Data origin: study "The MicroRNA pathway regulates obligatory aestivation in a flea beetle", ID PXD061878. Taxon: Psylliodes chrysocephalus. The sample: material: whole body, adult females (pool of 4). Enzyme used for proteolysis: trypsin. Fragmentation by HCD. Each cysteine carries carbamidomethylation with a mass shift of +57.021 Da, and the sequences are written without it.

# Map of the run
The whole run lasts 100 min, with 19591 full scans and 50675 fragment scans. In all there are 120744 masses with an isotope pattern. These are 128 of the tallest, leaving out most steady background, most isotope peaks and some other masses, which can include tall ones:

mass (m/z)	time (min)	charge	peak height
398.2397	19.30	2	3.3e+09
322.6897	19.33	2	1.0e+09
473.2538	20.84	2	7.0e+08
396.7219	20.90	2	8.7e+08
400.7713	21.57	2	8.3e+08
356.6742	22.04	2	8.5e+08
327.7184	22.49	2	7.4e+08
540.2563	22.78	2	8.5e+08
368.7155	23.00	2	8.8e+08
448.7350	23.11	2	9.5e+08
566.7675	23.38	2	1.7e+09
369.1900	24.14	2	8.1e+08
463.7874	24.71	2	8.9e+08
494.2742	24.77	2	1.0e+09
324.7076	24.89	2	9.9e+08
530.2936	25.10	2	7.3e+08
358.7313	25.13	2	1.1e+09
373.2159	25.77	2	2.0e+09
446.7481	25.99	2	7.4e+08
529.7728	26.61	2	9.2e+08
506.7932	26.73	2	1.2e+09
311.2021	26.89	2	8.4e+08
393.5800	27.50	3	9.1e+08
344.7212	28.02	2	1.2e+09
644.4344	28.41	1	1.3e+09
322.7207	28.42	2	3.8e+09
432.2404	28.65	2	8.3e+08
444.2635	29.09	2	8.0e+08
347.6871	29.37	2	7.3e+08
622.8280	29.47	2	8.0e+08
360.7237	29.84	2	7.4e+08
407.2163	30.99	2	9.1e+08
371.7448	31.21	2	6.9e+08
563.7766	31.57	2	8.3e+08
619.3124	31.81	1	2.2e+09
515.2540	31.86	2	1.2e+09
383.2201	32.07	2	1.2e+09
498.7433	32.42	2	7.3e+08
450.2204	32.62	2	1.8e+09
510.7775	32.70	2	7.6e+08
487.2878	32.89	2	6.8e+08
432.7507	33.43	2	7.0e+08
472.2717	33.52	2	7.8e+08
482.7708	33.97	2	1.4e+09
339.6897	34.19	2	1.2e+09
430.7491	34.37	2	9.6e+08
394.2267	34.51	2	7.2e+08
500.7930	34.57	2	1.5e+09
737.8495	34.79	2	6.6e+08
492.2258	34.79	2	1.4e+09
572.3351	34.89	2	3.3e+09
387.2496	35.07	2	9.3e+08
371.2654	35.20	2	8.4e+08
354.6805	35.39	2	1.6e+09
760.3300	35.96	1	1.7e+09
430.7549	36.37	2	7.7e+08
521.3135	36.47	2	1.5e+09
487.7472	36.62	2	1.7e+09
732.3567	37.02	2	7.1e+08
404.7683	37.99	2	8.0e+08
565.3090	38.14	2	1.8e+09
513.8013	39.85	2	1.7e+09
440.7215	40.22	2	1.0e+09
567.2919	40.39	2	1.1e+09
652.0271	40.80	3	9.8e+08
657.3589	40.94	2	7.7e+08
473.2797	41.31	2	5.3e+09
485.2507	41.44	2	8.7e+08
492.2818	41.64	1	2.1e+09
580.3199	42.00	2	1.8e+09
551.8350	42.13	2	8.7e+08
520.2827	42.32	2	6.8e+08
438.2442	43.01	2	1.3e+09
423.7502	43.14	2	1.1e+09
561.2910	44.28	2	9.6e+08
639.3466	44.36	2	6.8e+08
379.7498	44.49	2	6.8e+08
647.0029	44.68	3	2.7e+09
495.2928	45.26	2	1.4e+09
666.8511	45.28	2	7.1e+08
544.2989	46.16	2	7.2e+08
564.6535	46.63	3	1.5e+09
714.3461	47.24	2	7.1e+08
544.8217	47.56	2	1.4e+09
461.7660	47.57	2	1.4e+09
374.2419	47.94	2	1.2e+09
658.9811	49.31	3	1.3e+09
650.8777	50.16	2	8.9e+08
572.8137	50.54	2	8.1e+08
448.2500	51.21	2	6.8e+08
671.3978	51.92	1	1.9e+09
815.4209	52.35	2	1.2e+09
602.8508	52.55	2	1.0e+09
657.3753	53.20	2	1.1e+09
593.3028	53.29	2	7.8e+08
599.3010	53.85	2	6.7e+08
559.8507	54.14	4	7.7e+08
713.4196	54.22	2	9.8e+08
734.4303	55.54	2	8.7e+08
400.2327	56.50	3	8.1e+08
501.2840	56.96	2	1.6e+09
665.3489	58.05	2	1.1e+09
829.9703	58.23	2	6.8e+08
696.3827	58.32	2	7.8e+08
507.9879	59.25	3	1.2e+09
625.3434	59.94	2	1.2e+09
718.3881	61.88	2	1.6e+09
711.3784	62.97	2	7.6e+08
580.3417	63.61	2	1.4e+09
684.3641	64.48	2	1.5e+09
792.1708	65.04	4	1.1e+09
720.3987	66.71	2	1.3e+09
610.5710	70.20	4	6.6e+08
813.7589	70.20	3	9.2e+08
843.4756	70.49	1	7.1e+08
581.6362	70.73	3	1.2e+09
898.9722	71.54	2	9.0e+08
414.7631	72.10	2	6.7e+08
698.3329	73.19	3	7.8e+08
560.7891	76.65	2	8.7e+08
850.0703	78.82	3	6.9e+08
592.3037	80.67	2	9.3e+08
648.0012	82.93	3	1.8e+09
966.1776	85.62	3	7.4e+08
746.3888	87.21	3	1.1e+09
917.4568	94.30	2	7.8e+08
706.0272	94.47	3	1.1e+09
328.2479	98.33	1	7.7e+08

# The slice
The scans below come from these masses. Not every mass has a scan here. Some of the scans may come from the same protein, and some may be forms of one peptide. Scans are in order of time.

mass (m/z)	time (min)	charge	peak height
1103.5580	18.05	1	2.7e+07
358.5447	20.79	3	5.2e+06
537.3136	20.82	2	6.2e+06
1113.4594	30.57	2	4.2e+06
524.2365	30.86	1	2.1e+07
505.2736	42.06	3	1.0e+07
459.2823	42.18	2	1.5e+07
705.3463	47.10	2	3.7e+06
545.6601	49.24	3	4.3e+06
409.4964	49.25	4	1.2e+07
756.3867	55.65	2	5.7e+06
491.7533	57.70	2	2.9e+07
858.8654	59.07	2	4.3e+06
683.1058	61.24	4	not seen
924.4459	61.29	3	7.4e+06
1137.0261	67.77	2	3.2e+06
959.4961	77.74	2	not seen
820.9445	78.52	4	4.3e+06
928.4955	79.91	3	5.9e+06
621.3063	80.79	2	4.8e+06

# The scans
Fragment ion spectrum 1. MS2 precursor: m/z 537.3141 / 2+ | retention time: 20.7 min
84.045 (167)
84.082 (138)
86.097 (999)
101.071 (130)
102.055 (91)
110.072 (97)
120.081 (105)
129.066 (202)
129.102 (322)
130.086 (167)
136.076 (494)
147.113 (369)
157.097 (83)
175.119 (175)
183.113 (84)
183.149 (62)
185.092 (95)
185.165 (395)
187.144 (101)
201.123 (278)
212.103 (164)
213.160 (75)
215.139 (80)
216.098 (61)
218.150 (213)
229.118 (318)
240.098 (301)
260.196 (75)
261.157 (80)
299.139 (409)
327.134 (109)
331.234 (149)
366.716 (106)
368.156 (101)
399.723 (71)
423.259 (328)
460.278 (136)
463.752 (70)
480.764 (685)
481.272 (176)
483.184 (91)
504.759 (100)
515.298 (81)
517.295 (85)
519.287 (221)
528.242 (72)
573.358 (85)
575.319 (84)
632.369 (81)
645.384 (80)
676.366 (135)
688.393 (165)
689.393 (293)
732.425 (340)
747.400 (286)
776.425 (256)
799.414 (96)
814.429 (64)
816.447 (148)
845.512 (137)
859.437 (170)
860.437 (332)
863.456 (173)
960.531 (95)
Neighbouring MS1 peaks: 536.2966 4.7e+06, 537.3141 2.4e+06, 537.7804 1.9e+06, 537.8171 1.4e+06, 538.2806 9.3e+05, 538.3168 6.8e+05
Annotated peaks:
147.113,y1+
260.196,y2+
517.295,y4+
645.384,y5+
732.425,y6+
366.716,y6++
845.512,y7+
423.259,y7++
960.531,y8+
480.764,y8++
229.118,b2+
814.429,b7+
129.102,y1-H2O+
130.086,y1-NH3+
201.123,a2+
84.045,Imm-E-H2O
84.082,Imm-K-NH3
86.097,Imm-L/I
101.071,Imm-Q
102.055,Imm-E
Proposed sequence: LDISKEQLK
Certainty: high
From: EF-hand domain-containing protein (PSYICH_LOCUS10773, A0A9P0D503)
Another precursor seems to contribute: GGPSSGLGSSLR, 2+, precursor 537.78. Ions: y1+ 175.119, b3+ 212.103, y5+ 519.287, y6+ 632.369, y7+ 689.393, y8+ 776.425, y9+ 863.456

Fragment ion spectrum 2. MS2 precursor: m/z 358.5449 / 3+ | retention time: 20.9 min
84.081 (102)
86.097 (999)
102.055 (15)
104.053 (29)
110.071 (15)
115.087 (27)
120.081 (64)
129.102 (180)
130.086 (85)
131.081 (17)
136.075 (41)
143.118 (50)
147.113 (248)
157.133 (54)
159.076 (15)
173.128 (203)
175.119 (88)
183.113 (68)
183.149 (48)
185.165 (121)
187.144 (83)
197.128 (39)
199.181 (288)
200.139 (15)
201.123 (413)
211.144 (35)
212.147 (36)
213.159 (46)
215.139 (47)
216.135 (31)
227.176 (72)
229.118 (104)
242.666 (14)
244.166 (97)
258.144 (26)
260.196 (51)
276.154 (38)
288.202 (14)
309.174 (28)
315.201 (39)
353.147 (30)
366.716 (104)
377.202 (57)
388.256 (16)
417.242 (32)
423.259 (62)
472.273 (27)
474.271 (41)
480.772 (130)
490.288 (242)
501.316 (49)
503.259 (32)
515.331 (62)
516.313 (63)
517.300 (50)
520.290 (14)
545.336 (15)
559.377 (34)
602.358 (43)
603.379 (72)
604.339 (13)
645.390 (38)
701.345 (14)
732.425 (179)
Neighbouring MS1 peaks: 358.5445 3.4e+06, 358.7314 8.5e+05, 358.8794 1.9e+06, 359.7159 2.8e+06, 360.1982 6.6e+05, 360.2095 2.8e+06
Same neutral mass as scan 1, in a different charge state and at about the same time. Recurring here: that scan's y1+, y2+, y4+, y5+, y6+, y6++, y7++ and y8++.
Annotated peaks:
147.113,y1+
260.196,y2+
388.256,y3+
517.300,y4+
645.390,y5+
732.425,y6+
366.716,y6++
423.259,y7++
480.772,y8++
229.118,b2+
129.102,y1-H2O+
130.086,y1-NH3+
201.123,a2+
216.135,int. SK
258.144,int. KE
84.081,Imm-K-NH3
86.097,Imm-L/I
102.055,Imm-E
Proposed sequence: LDISKEQLK
Certainty: high
From: EF-hand domain-containing protein (PSYICH_LOCUS10773, A0A9P0D503)

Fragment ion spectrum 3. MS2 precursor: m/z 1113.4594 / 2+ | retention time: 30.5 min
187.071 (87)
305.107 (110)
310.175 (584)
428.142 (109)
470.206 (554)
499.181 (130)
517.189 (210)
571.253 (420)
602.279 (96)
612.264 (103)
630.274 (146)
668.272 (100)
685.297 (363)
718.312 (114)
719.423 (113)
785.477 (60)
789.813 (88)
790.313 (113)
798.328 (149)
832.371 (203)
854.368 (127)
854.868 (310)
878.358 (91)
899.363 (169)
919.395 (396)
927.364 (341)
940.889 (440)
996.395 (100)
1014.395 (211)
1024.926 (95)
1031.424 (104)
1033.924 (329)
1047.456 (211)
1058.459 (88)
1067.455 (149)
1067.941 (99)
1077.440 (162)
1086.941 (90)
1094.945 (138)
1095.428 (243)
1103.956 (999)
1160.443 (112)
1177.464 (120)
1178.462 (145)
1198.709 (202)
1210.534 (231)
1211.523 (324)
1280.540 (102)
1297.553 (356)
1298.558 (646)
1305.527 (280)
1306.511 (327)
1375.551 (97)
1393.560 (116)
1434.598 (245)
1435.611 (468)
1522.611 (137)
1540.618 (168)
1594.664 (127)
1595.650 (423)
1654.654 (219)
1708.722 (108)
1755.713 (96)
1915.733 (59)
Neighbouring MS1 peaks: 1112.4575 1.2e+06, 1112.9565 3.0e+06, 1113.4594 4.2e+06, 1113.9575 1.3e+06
Annotated peaks: no assignments
Proposed sequence: no peptide assigned

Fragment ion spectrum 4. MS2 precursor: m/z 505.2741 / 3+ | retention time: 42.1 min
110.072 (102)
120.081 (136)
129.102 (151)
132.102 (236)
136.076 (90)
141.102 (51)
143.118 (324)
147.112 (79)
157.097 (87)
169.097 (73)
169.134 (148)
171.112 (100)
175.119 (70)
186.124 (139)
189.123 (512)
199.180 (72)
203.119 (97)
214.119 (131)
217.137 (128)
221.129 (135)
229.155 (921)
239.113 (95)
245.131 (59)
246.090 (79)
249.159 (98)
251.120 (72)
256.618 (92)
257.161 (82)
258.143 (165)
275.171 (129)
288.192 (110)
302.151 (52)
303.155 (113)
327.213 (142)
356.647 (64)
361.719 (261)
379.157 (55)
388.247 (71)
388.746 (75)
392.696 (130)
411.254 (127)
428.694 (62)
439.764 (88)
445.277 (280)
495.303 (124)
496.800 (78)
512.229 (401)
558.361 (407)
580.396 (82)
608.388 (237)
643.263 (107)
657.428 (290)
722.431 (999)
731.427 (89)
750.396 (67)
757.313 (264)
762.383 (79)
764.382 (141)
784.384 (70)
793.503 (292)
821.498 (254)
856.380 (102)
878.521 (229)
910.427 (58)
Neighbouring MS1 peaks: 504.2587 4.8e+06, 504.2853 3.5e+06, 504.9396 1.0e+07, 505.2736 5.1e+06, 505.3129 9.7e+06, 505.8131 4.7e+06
Annotated peaks: no assignments
Proposed sequence: no peptide assigned

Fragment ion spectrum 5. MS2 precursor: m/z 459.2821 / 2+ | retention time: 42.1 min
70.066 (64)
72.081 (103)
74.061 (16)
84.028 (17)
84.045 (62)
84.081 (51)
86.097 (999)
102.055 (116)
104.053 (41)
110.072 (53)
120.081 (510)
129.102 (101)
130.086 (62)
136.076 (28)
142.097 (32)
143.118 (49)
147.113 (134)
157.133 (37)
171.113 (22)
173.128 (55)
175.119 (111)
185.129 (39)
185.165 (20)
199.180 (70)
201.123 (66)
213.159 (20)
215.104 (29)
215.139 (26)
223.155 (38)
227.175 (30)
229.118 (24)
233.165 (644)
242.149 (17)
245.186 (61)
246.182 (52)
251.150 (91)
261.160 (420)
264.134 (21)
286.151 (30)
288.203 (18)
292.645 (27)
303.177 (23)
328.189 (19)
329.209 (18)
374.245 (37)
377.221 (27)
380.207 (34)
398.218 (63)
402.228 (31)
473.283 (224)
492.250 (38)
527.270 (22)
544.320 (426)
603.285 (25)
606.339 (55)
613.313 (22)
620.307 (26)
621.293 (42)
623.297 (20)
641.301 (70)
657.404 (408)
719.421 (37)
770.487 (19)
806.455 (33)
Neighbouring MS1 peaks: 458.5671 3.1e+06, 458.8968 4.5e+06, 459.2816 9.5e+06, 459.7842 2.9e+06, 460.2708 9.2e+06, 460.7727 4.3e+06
Annotated peaks:
175.119,y1+
303.177,y2+
473.283,y4+
544.320,y5+
657.404,y6+
329.209,y6++
770.487,y7+
261.160,b2+
374.245,b3+
286.151,y2-NH3+
233.165,a2+
143.118,int. GL-CO
157.133,int. IA-CO
171.113,int. GL
185.129,int. IA
199.180,int. LI-CO
227.175,int. LI
242.149,int. LQ
84.045,Imm-Q-NH3
86.097,Imm-L/I
120.081,Imm-F
Proposed sequence: FLIAGLQR
Certainty: high
From: Saposin B-type domain-containing protein (PSYICH_LOCUS11030, A0A9P0D3A0)

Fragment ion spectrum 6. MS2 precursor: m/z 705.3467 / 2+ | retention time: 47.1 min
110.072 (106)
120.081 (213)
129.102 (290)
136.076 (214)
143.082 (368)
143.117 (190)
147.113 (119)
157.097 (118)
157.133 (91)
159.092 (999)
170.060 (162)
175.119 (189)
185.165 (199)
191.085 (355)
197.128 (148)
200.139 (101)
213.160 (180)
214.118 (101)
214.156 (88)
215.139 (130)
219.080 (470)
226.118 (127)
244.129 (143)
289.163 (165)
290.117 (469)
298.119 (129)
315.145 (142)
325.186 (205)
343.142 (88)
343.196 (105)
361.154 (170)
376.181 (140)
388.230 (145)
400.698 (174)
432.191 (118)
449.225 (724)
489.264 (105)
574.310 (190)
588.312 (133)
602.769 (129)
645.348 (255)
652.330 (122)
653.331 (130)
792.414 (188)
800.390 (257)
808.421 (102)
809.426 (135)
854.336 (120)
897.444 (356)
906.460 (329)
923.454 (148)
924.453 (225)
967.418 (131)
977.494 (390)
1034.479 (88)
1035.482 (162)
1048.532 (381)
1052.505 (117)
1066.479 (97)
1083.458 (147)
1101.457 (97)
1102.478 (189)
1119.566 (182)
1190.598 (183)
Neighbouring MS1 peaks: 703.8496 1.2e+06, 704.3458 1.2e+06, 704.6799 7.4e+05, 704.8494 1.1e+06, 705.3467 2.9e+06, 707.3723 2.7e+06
Annotated peaks:
175.119,y1+
289.163,y2+
388.230,y3+
574.310,y4+
645.348,y5+
792.414,y6+
906.460,y7+
977.494,y8+
1048.532,y9+
1119.566,y10+
1190.598,y11+
219.080,b2+
290.117,b3+
361.154,b4+
432.191,b5+
343.142,b4-H2O+
191.085,a2+
143.082,int. AA
214.118,int. VN
120.081,Imm-F
159.092,Imm-W
Proposed sequence: SMAAAANFAWVNR selected as M+1
Certainty: high
From: RNA-splicing ligase RtcB homolog (PSYICH_LOCUS1867, A0A9P0CDR0)

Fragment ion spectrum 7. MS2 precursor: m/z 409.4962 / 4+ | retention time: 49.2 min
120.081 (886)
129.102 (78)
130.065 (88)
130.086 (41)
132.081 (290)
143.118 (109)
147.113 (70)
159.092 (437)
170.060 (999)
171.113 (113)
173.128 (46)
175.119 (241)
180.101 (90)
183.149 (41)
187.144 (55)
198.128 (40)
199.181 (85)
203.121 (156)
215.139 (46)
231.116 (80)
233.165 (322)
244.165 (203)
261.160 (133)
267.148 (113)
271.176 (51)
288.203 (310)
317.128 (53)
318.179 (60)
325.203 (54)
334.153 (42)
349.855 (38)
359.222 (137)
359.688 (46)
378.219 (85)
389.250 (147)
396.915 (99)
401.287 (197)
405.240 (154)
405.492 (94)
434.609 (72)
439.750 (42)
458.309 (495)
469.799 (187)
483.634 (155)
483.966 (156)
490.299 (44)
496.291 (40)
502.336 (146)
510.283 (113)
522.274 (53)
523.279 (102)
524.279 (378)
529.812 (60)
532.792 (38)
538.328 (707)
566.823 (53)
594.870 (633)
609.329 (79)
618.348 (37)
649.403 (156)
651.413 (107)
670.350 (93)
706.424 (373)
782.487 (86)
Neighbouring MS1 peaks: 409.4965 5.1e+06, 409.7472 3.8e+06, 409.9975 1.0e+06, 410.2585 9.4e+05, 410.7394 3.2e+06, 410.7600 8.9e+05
Annotated peaks:
175.119,y1+
288.203,y2+
401.287,y3+
458.309,y4+
782.487,y7+
469.799,y8++
538.328,y9++
359.222,y9+++
594.870,y10++
396.915,y10+++
651.413,y11++
434.609,y11+++
483.634,y12+++
334.153,b2+
532.792,b8++
271.176,y2-NH3+
529.812,y9-NH3++
524.279,b8-NH3++
609.329,b10-NH3++
405.240,precursor-NH3++++
143.118,int. IG-CO
171.113,int. IG
233.165,int. FL-CO
261.160,int. FL
120.081,Imm-F
159.092,Imm-W
405.492,precursor-NH3++++ M+1
483.966,y12+++ M+1
Proposed sequence: WFLIHRPNIGLIR
Certainty: high
From: Cartilage oligomeric matrix protein (PSYICH_LOCUS14746, A0A9P0D3E7)

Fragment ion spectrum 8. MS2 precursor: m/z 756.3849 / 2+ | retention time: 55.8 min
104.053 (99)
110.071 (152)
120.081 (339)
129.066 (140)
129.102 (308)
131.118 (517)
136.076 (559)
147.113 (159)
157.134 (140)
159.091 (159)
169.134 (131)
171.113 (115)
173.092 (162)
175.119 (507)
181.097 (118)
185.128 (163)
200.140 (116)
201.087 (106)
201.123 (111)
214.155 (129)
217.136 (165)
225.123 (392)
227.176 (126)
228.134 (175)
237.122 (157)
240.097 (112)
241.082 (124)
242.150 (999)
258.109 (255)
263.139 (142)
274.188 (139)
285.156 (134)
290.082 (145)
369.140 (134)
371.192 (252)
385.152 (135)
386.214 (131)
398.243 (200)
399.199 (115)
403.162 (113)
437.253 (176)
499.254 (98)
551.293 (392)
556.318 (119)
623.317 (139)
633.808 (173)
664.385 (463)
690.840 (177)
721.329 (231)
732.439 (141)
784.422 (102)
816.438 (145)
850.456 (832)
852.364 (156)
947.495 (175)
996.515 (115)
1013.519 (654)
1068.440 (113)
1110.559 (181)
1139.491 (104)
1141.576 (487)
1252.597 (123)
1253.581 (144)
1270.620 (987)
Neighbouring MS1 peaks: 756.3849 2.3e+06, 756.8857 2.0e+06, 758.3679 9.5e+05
Annotated peaks:
175.119,y1+
274.188,y2+
437.253,y3+
551.293,y4+
850.456,y6+
1013.519,y7+
1141.576,y8+
1270.620,y9+
242.150,b2+
371.192,b3+
499.254,b4+
690.840,y10-H2O++
225.123,b2-NH3+
214.155,a2+
200.140,int. LN-CO
228.134,int. LN
240.097,int. QE-H2O
258.109,int. QE
263.139,int. YV
136.076,Imm-Y
159.091,Imm-W
Proposed sequence: LQEQYWLNYVR
Certainty: high
From: Saposin B-type domain-containing protein (PSYICH_LOCUS11030, A0A9P0D3A0)

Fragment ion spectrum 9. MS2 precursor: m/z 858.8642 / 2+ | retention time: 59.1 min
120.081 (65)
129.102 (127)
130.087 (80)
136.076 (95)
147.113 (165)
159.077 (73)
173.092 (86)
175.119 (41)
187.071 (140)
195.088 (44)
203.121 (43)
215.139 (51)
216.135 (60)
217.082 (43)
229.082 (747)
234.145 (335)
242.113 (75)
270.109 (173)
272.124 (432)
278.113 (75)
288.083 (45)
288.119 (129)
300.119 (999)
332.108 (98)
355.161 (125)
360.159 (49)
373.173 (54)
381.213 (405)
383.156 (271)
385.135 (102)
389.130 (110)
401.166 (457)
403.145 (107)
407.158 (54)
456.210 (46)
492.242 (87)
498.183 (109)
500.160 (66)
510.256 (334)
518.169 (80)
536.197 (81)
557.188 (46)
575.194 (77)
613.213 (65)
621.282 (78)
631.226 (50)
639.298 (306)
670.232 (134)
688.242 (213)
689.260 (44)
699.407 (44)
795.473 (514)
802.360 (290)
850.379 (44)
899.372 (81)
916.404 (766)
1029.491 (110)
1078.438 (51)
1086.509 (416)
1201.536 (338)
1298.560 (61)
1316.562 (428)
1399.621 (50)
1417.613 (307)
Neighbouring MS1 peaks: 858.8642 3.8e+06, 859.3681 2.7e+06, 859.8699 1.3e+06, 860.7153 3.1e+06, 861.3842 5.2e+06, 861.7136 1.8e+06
Annotated peaks:
147.113,y1+
234.145,y2+
381.213,y3+
510.256,y4+
639.298,y5+
802.360,y6+
916.404,y7+
1029.491,y8+
1086.509,y9+
1201.536,y10+
1316.562,y11+
1417.613,y12+
229.082,b2+
300.119,b3+
401.166,b4+
631.226,b6+
688.242,b7+
1078.438,b10+
129.102,y1-H2O+
130.087,y1-NH3+
216.135,y2-H2O+
492.242,y4-H2O+
621.282,y5-H2O+
899.372,y7-NH3+
1298.560,y11-H2O+
383.156,b4-H2O+
498.183,b5-H2O+
613.213,b6-H2O+
670.232,b7-H2O+
272.124,a3+
373.173,a4+
159.077,int. DA-CO
173.092,int. AT
187.071,int. DA
217.082,int. TD
270.109,int. DAT-H2O
278.113,int. NY
288.083,int. DDG
288.119,int. DAT
332.108,int. TDD
389.130,int. TDDG
403.145,int. DATD
407.158,int. NYE
536.197,int. NYEE
120.081,Imm-F
136.076,Imm-Y
Proposed sequence: [Acetyl]-ADATDDGINYEEFSK
Certainty: high
From: EF-hand domain-containing protein (PSYICH_LOCUS10773, A0A9P0D503)

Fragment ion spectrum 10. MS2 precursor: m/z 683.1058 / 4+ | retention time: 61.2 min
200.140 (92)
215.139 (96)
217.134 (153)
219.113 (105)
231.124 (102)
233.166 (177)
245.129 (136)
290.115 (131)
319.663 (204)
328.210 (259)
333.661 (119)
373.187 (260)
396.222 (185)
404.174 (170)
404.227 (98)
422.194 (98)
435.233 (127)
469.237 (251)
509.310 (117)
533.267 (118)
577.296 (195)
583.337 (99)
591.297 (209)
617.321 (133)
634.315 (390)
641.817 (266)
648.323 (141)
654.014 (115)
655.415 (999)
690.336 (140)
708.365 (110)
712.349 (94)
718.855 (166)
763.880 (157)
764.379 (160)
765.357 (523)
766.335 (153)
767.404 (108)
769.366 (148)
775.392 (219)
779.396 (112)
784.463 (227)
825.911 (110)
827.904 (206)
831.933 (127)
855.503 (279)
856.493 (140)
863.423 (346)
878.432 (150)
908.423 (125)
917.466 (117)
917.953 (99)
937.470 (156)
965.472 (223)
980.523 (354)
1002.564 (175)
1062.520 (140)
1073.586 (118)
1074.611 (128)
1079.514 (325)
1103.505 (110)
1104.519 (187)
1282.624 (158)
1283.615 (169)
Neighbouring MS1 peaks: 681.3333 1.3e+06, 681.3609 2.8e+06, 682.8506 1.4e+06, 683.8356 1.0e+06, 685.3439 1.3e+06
Annotated peaks:
655.415,y6+
328.210,y6++
784.463,y7+
855.503,y8+
1002.564,y9+
1073.586,y10+
1062.520,y18++
577.296,b9++
1282.624,b10+
641.817,b10++
690.336,b11++
763.880,b12++
827.904,b13++
863.423,b14++
779.396,y14-NH3++
533.267,b8-NH3++
373.187,int. PFQ
396.222,int. PGIQ
509.310,int. PGIQI
591.297,int. QLYW
764.379,b12++ M+1
Proposed sequence: KHPQLYWEAEPFQAFAEPGIQIK selected as M+2
Certainty: fairly high
From: Cartilage oligomeric matrix protein (PSYICH_LOCUS14746, A0A9P0D3E7)

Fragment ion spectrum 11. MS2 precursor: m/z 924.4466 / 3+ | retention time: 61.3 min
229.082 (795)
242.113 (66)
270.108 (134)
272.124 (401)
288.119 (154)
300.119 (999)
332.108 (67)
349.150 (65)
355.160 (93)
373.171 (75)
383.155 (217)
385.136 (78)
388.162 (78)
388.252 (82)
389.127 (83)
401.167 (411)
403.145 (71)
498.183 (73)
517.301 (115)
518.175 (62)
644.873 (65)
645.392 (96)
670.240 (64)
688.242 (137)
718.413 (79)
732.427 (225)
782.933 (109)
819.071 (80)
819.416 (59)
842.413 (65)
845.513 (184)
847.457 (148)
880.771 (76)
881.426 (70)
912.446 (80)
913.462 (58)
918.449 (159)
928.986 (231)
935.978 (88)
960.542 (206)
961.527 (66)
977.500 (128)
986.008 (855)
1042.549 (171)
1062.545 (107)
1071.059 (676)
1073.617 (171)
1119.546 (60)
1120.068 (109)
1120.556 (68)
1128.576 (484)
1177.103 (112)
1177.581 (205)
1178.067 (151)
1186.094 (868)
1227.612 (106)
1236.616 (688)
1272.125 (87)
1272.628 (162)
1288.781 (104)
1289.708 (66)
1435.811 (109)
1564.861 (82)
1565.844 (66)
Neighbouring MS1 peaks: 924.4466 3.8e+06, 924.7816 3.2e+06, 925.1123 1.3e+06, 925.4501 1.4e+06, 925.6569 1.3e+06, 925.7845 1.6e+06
Relative to scan 9, the neutral mass is about 1054.60 Da heavier. The peaks in common include scan 9's b2+, b3+, b4+ and b7+. Shifted by that mass: scan 9's y3+ to 1435.811 (y12+ here), y4+ to 1564.861 (y13+ here).
Annotated peaks:
388.252,y3+
517.301,y4+
645.392,y5+
732.427,y6+
845.513,y7+
960.542,y8+
1073.617,y9+
644.873,y11++
1435.811,y12+
718.413,y12++
1564.861,y13+
782.933,y13++
847.457,y14++
928.986,y15++
986.008,y16++
1042.549,y17++
1071.059,y18++
1128.576,y19++
1186.094,y20++
1236.616,y21++
1272.125,y22++
229.082,b2+
300.119,b3+
401.167,b4+
688.242,b7+
977.500,y16-NH3++
1062.545,y18-NH3++
1120.068,y19-NH3++
1177.581,y20-NH3++
1227.612,y21-H2O++
383.155,b4-H2O+
498.183,b5-H2O+
670.240,b7-H2O+
272.124,a3+
373.171,a4+
918.449,precursor-H2O+++
270.108,int. DAT-H2O
288.119,int. DAT
332.108,int. TDD
403.145,int. DATD
1272.628,y22++ M+1
Proposed sequence: [Acetyl]-ADATDDGINYEEFSKLDISKEQLK
Certainty: high
From: EF-hand domain-containing protein (PSYICH_LOCUS10773, A0A9P0D503)

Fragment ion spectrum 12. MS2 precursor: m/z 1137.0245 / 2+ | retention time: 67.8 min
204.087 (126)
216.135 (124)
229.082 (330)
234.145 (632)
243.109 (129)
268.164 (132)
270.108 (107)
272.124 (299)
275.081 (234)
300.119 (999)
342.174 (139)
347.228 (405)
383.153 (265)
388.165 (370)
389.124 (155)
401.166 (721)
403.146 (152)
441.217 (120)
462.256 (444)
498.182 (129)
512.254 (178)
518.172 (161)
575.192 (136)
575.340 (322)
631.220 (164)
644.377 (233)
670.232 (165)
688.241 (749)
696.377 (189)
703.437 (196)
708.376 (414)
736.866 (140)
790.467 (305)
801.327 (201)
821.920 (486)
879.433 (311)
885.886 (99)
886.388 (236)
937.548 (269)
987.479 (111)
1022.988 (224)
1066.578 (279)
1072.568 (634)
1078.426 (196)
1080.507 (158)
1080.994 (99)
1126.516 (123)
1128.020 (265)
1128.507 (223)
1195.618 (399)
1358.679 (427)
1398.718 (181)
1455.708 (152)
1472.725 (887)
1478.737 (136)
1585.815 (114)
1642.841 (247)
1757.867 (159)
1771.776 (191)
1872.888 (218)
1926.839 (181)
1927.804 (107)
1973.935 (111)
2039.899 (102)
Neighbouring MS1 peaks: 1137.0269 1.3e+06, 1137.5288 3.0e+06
Relative to scan 11, this peptide measures about 498.28 Da lighter. The peaks in common include scan 11's b2+, b3+, b4+ and b7+. Shifted by that mass: scan 11's y6+ to 234.145 (y2+ here), y7+ to 347.228 (y3+ here), y8+ to 462.256 (y4+ here), y9+ to 575.340 (y5+ here), y13+ to 1066.578 (y9+ here).
Annotated peaks:
234.145,y2+
347.228,y3+
462.256,y4+
575.340,y5+
703.437,y6+
790.467,y7+
1066.578,y9+
1195.618,y10+
1358.679,y11+
1472.725,y12+
736.866,y12++
1585.815,y13+
1642.841,y14+
821.920,y14++
1757.867,y15+
879.433,y15++
1872.888,y16+
1973.935,y17+
987.479,y17++
1022.988,y18++
1080.507,y19++
229.082,b2+
300.119,b3+
401.166,b4+
631.220,b6+
688.241,b7+
801.327,b8+
1078.426,b10+
1926.839,b17+
2039.899,b18+
216.135,y2-H2O+
1455.708,y12-NH3+
383.153,b4-H2O+
498.182,b5-H2O+
670.232,b7-H2O+
272.124,a3+
1128.020,precursor-H2O++
1128.507,precursor-NH3++
403.146,int. DATD
Proposed sequence: [Acetyl]-ADATDDGINYEEFSKLDISK
Certainty: high
From: EF-hand domain-containing protein (PSYICH_LOCUS10773, A0A9P0D503)

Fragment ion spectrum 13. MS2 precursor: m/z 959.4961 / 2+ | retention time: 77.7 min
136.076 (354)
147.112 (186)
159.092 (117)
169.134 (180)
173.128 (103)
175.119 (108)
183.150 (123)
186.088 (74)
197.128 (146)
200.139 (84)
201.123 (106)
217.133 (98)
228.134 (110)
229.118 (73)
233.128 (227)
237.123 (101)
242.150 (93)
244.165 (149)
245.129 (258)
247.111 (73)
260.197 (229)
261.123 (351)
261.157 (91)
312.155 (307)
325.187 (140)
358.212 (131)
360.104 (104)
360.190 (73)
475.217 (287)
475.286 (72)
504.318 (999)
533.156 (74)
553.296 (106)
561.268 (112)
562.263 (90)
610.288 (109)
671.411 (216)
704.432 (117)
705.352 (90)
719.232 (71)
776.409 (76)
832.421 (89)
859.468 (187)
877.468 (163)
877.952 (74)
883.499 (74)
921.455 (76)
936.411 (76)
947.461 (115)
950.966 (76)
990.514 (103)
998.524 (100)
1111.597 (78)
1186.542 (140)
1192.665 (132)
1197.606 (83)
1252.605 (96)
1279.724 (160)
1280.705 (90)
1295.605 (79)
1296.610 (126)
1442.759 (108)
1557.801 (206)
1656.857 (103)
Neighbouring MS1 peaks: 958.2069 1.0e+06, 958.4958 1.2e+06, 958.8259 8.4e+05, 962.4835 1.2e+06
Annotated peaks:
147.112,y1+
260.197,y2+
504.318,y4+
704.432,y6+
261.123,b2+
360.190,b3+
475.217,b4+
1295.605,b11-H2O+
233.128,a2+
312.155,int. PVD
358.212,int. PFI
136.076,Imm-Y
1296.610,b11-H2O+ M+1
Proposed sequence: YPVDYSTCLITVPFIK selected as M+2
Certainty: fairly high
From: Uncharacterized protein (PSYICH_LOCUS3577, A0A9P0CRH9)

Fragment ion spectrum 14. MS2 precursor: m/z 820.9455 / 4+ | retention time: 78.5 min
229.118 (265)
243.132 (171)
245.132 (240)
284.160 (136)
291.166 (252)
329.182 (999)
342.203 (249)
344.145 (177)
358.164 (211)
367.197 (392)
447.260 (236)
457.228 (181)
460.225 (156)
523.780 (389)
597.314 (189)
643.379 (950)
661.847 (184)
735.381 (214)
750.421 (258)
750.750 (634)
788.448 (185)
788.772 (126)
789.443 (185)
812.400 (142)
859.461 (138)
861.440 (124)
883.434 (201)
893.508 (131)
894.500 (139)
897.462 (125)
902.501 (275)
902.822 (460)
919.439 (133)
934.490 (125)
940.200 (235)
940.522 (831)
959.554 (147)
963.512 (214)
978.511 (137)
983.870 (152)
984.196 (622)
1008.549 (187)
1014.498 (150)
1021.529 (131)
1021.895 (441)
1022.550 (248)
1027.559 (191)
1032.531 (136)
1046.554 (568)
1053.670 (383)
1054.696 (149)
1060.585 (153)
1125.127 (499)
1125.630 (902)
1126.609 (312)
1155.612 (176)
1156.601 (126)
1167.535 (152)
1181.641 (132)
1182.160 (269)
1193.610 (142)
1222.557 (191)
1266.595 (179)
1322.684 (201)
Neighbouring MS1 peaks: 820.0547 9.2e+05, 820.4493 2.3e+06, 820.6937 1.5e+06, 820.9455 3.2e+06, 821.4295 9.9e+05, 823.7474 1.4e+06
Annotated peaks:
291.166,y3+
447.260,y5+
643.379,y7+
893.508,y9+
1008.549,y10+
1155.612,y11+
1125.127,y21++
750.421,y21+++
1181.641,y22++
859.461,y24+++
902.501,y25+++
940.200,y26+++
983.870,y27+++
329.182,b3+
460.225,b4+
963.512,b26+++
1126.609,b20-H2O++
344.145,int. EDV
358.164,int. LED
457.228,int. LEDV
750.750,y21+++ M+1
984.196,y27+++ M+1
1125.630,y21++ M+1
Proposed sequence: TNLMLEDVLPVKEQLAQSLFDHIPVGVGSK selected as M+3
Certainty: medium
From: RNA-splicing ligase RtcB homolog (PSYICH_LOCUS1867, A0A9P0CDR0), if the peptide is right

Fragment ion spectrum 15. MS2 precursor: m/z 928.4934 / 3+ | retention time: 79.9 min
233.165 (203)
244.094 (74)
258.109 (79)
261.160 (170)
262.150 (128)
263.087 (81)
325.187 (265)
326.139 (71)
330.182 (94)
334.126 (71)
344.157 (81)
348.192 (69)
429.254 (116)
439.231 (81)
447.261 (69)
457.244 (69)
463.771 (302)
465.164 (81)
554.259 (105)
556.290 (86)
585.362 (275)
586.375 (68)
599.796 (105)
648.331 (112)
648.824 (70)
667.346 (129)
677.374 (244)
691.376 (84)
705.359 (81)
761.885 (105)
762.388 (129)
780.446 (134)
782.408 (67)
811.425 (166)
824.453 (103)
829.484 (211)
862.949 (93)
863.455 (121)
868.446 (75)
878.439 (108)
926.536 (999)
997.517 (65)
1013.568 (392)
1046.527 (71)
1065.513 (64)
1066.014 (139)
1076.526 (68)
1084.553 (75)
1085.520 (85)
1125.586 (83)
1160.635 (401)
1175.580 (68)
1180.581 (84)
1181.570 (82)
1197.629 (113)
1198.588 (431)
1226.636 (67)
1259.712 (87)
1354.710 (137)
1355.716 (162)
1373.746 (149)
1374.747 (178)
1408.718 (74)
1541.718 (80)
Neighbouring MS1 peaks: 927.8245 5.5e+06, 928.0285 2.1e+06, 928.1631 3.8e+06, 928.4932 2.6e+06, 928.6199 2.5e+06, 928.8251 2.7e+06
Annotated peaks:
585.362,y5+
829.484,y7+
926.536,y8+
463.771,y8++
1013.568,y9+
1160.635,y10+
1259.712,y11+
1373.746,y12+
261.160,b2+
348.192,b3+
447.261,b4+
997.517,b9+
1084.553,b10+
1198.588,b11+
599.796,b11++
648.331,b12++
1408.718,b13+
761.885,b14++
811.425,b15++
330.182,b3-H2O+
429.254,b4-H2O+
1180.581,b11-H2O+
1181.570,b11-NH3+
233.165,a2+
325.187,int. NPL
439.231,int. NPLN
554.259,int. PPFPD
667.346,int. PPFPDI
762.388,b14++ M+1
1374.747,y12+ M+1
Proposed sequence: IFSVIGNHESNPLNVFSPPFPDIIK selected as M+2
Certainty: high
From: Saposin B-type domain-containing protein (PSYICH_LOCUS11030, A0A9P0D3A0)

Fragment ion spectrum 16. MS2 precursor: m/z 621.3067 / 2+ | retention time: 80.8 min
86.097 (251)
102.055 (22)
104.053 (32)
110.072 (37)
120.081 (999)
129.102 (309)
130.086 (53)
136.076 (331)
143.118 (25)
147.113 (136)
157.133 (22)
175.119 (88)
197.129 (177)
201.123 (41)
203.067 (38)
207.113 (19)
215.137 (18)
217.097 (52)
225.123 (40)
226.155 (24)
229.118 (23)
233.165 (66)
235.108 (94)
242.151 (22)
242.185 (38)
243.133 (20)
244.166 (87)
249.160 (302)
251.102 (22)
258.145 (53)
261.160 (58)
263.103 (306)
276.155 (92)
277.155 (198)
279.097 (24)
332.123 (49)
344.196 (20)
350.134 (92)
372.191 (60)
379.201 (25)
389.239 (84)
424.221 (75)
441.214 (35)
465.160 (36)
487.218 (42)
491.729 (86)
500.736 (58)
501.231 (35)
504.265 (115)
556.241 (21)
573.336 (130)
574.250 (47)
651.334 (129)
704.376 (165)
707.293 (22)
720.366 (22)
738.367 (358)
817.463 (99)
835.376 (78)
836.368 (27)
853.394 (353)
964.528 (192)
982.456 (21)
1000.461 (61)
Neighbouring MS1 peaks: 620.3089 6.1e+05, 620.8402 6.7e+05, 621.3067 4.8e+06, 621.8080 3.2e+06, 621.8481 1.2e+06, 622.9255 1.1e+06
Annotated peaks:
147.113,y1+
276.155,y2+
389.239,y3+
504.265,y4+
651.334,y5+
738.367,y6+
853.394,y7+
1000.461,y8+
500.736,y8++
242.151,b2+
129.102,y1-H2O+
130.086,y1-NH3+
258.145,y2-H2O+
836.368,y7-NH3+
982.456,y8-H2O+
491.729,y8-H2O++
225.123,b2-NH3+
372.191,b3-NH3+
487.218,b4-NH3+
574.250,b5-NH3+
201.123,int. DL-CO
203.067,int. DS
207.113,int. SF-CO
215.137,int. LE-CO
217.097,int. SF-H2O
229.118,int. DL
233.165,int. IF-CO
235.108,int. SF
243.133,int. LE
261.160,int. IF
263.103,int. FD
332.123,int. FDS-H2O
350.134,int. FDS
465.160,int. DSFD
86.097,Imm-L/I
102.055,Imm-E
120.081,Imm-F
Proposed sequence: QIFDSFDLEK
Certainty: high
From: EF-hand domain-containing protein (PSYICH_LOCUS10773, A0A9P0D503)
Another precursor seems to contribute: YLFLMGLLDR, 2+, precursor 620.84. Ions: y1+ 175.119, b2+ 277.155, b3+ 424.221, y5+ 573.336, y6+ 704.376, y7+ 817.463, y8+ 964.528

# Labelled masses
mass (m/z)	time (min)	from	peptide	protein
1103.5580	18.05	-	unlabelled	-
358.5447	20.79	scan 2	LDISKEQLK	EF-hand domain-containing protein (A0A9P0D503)
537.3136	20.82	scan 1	LDISKEQLK	EF-hand domain-containing protein (A0A9P0D503)
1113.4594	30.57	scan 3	unlabelled	-
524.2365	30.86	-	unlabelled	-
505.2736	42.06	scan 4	unlabelled	-
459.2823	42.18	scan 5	FLIAGLQR	Saposin B-type domain-containing protein (A0A9P0D3A0)
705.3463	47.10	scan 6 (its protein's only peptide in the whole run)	SMAAAANFAWVNR selected as M+1	RNA-splicing ligase RtcB homolog (A0A9P0CDR0) (rests on one peptide)
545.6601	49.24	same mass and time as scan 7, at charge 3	WFLIHRPNIGLIR	Cartilage oligomeric matrix protein (A0A9P0D3E7)
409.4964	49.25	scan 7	WFLIHRPNIGLIR	Cartilage oligomeric matrix protein (A0A9P0D3E7)
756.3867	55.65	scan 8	LQEQYWLNYVR	Saposin B-type domain-containing protein (A0A9P0D3A0)
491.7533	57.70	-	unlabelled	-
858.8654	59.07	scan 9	[Acetyl]-ADATDDGINYEEFSK	EF-hand domain-containing protein (A0A9P0D503)
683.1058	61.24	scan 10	KHPQLYWEAEPFQAFAEPGIQIK selected as M+2	Cartilage oligomeric matrix protein (A0A9P0D3E7)
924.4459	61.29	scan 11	[Acetyl]-ADATDDGINYEEFSKLDISKEQLK	EF-hand domain-containing protein (A0A9P0D503)
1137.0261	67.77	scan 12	[Acetyl]-ADATDDGINYEEFSKLDISK	EF-hand domain-containing protein (A0A9P0D503)
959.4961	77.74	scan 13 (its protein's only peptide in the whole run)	YPVDYSTCLITVPFIK selected as M+2	Uncharacterized protein (A0A9P0CRH9) (rests on one peptide)
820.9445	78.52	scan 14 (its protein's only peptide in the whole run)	TNLMLEDVLPVKEQLAQSLFDHIPVGVGSK selected as M+3 (uncertain)	RNA-splicing ligase RtcB homolog (A0A9P0CDR0), if the peptide is right (rests on one peptide)
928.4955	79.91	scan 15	IFSVIGNHESNPLNVFSPPFPDIIK selected as M+2	Saposin B-type domain-containing protein (A0A9P0D3A0)
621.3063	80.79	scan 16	QIFDSFDLEK	EF-hand domain-containing protein (A0A9P0D503)

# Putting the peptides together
- Scans 1, 2, 9, 11, 12 and 16: 5 peptides of EF-hand domain-containing protein (PSYICH_LOCUS10773, A0A9P0D503). These scans cover residues 2-25 and 29-38 of its 167 residues.
- Scans 5, 8 and 15: 3 peptides of Saposin B-type domain-containing protein (PSYICH_LOCUS11030, A0A9P0D3A0). These scans cover residues 176-183, 391-415 and 645-655 of its 693 residues.
- Scans 7 and 10: 2 peptides of Cartilage oligomeric matrix protein (PSYICH_LOCUS14746, A0A9P0D3E7). These scans cover residues 907-929 and 975-987 of its 1068 residues.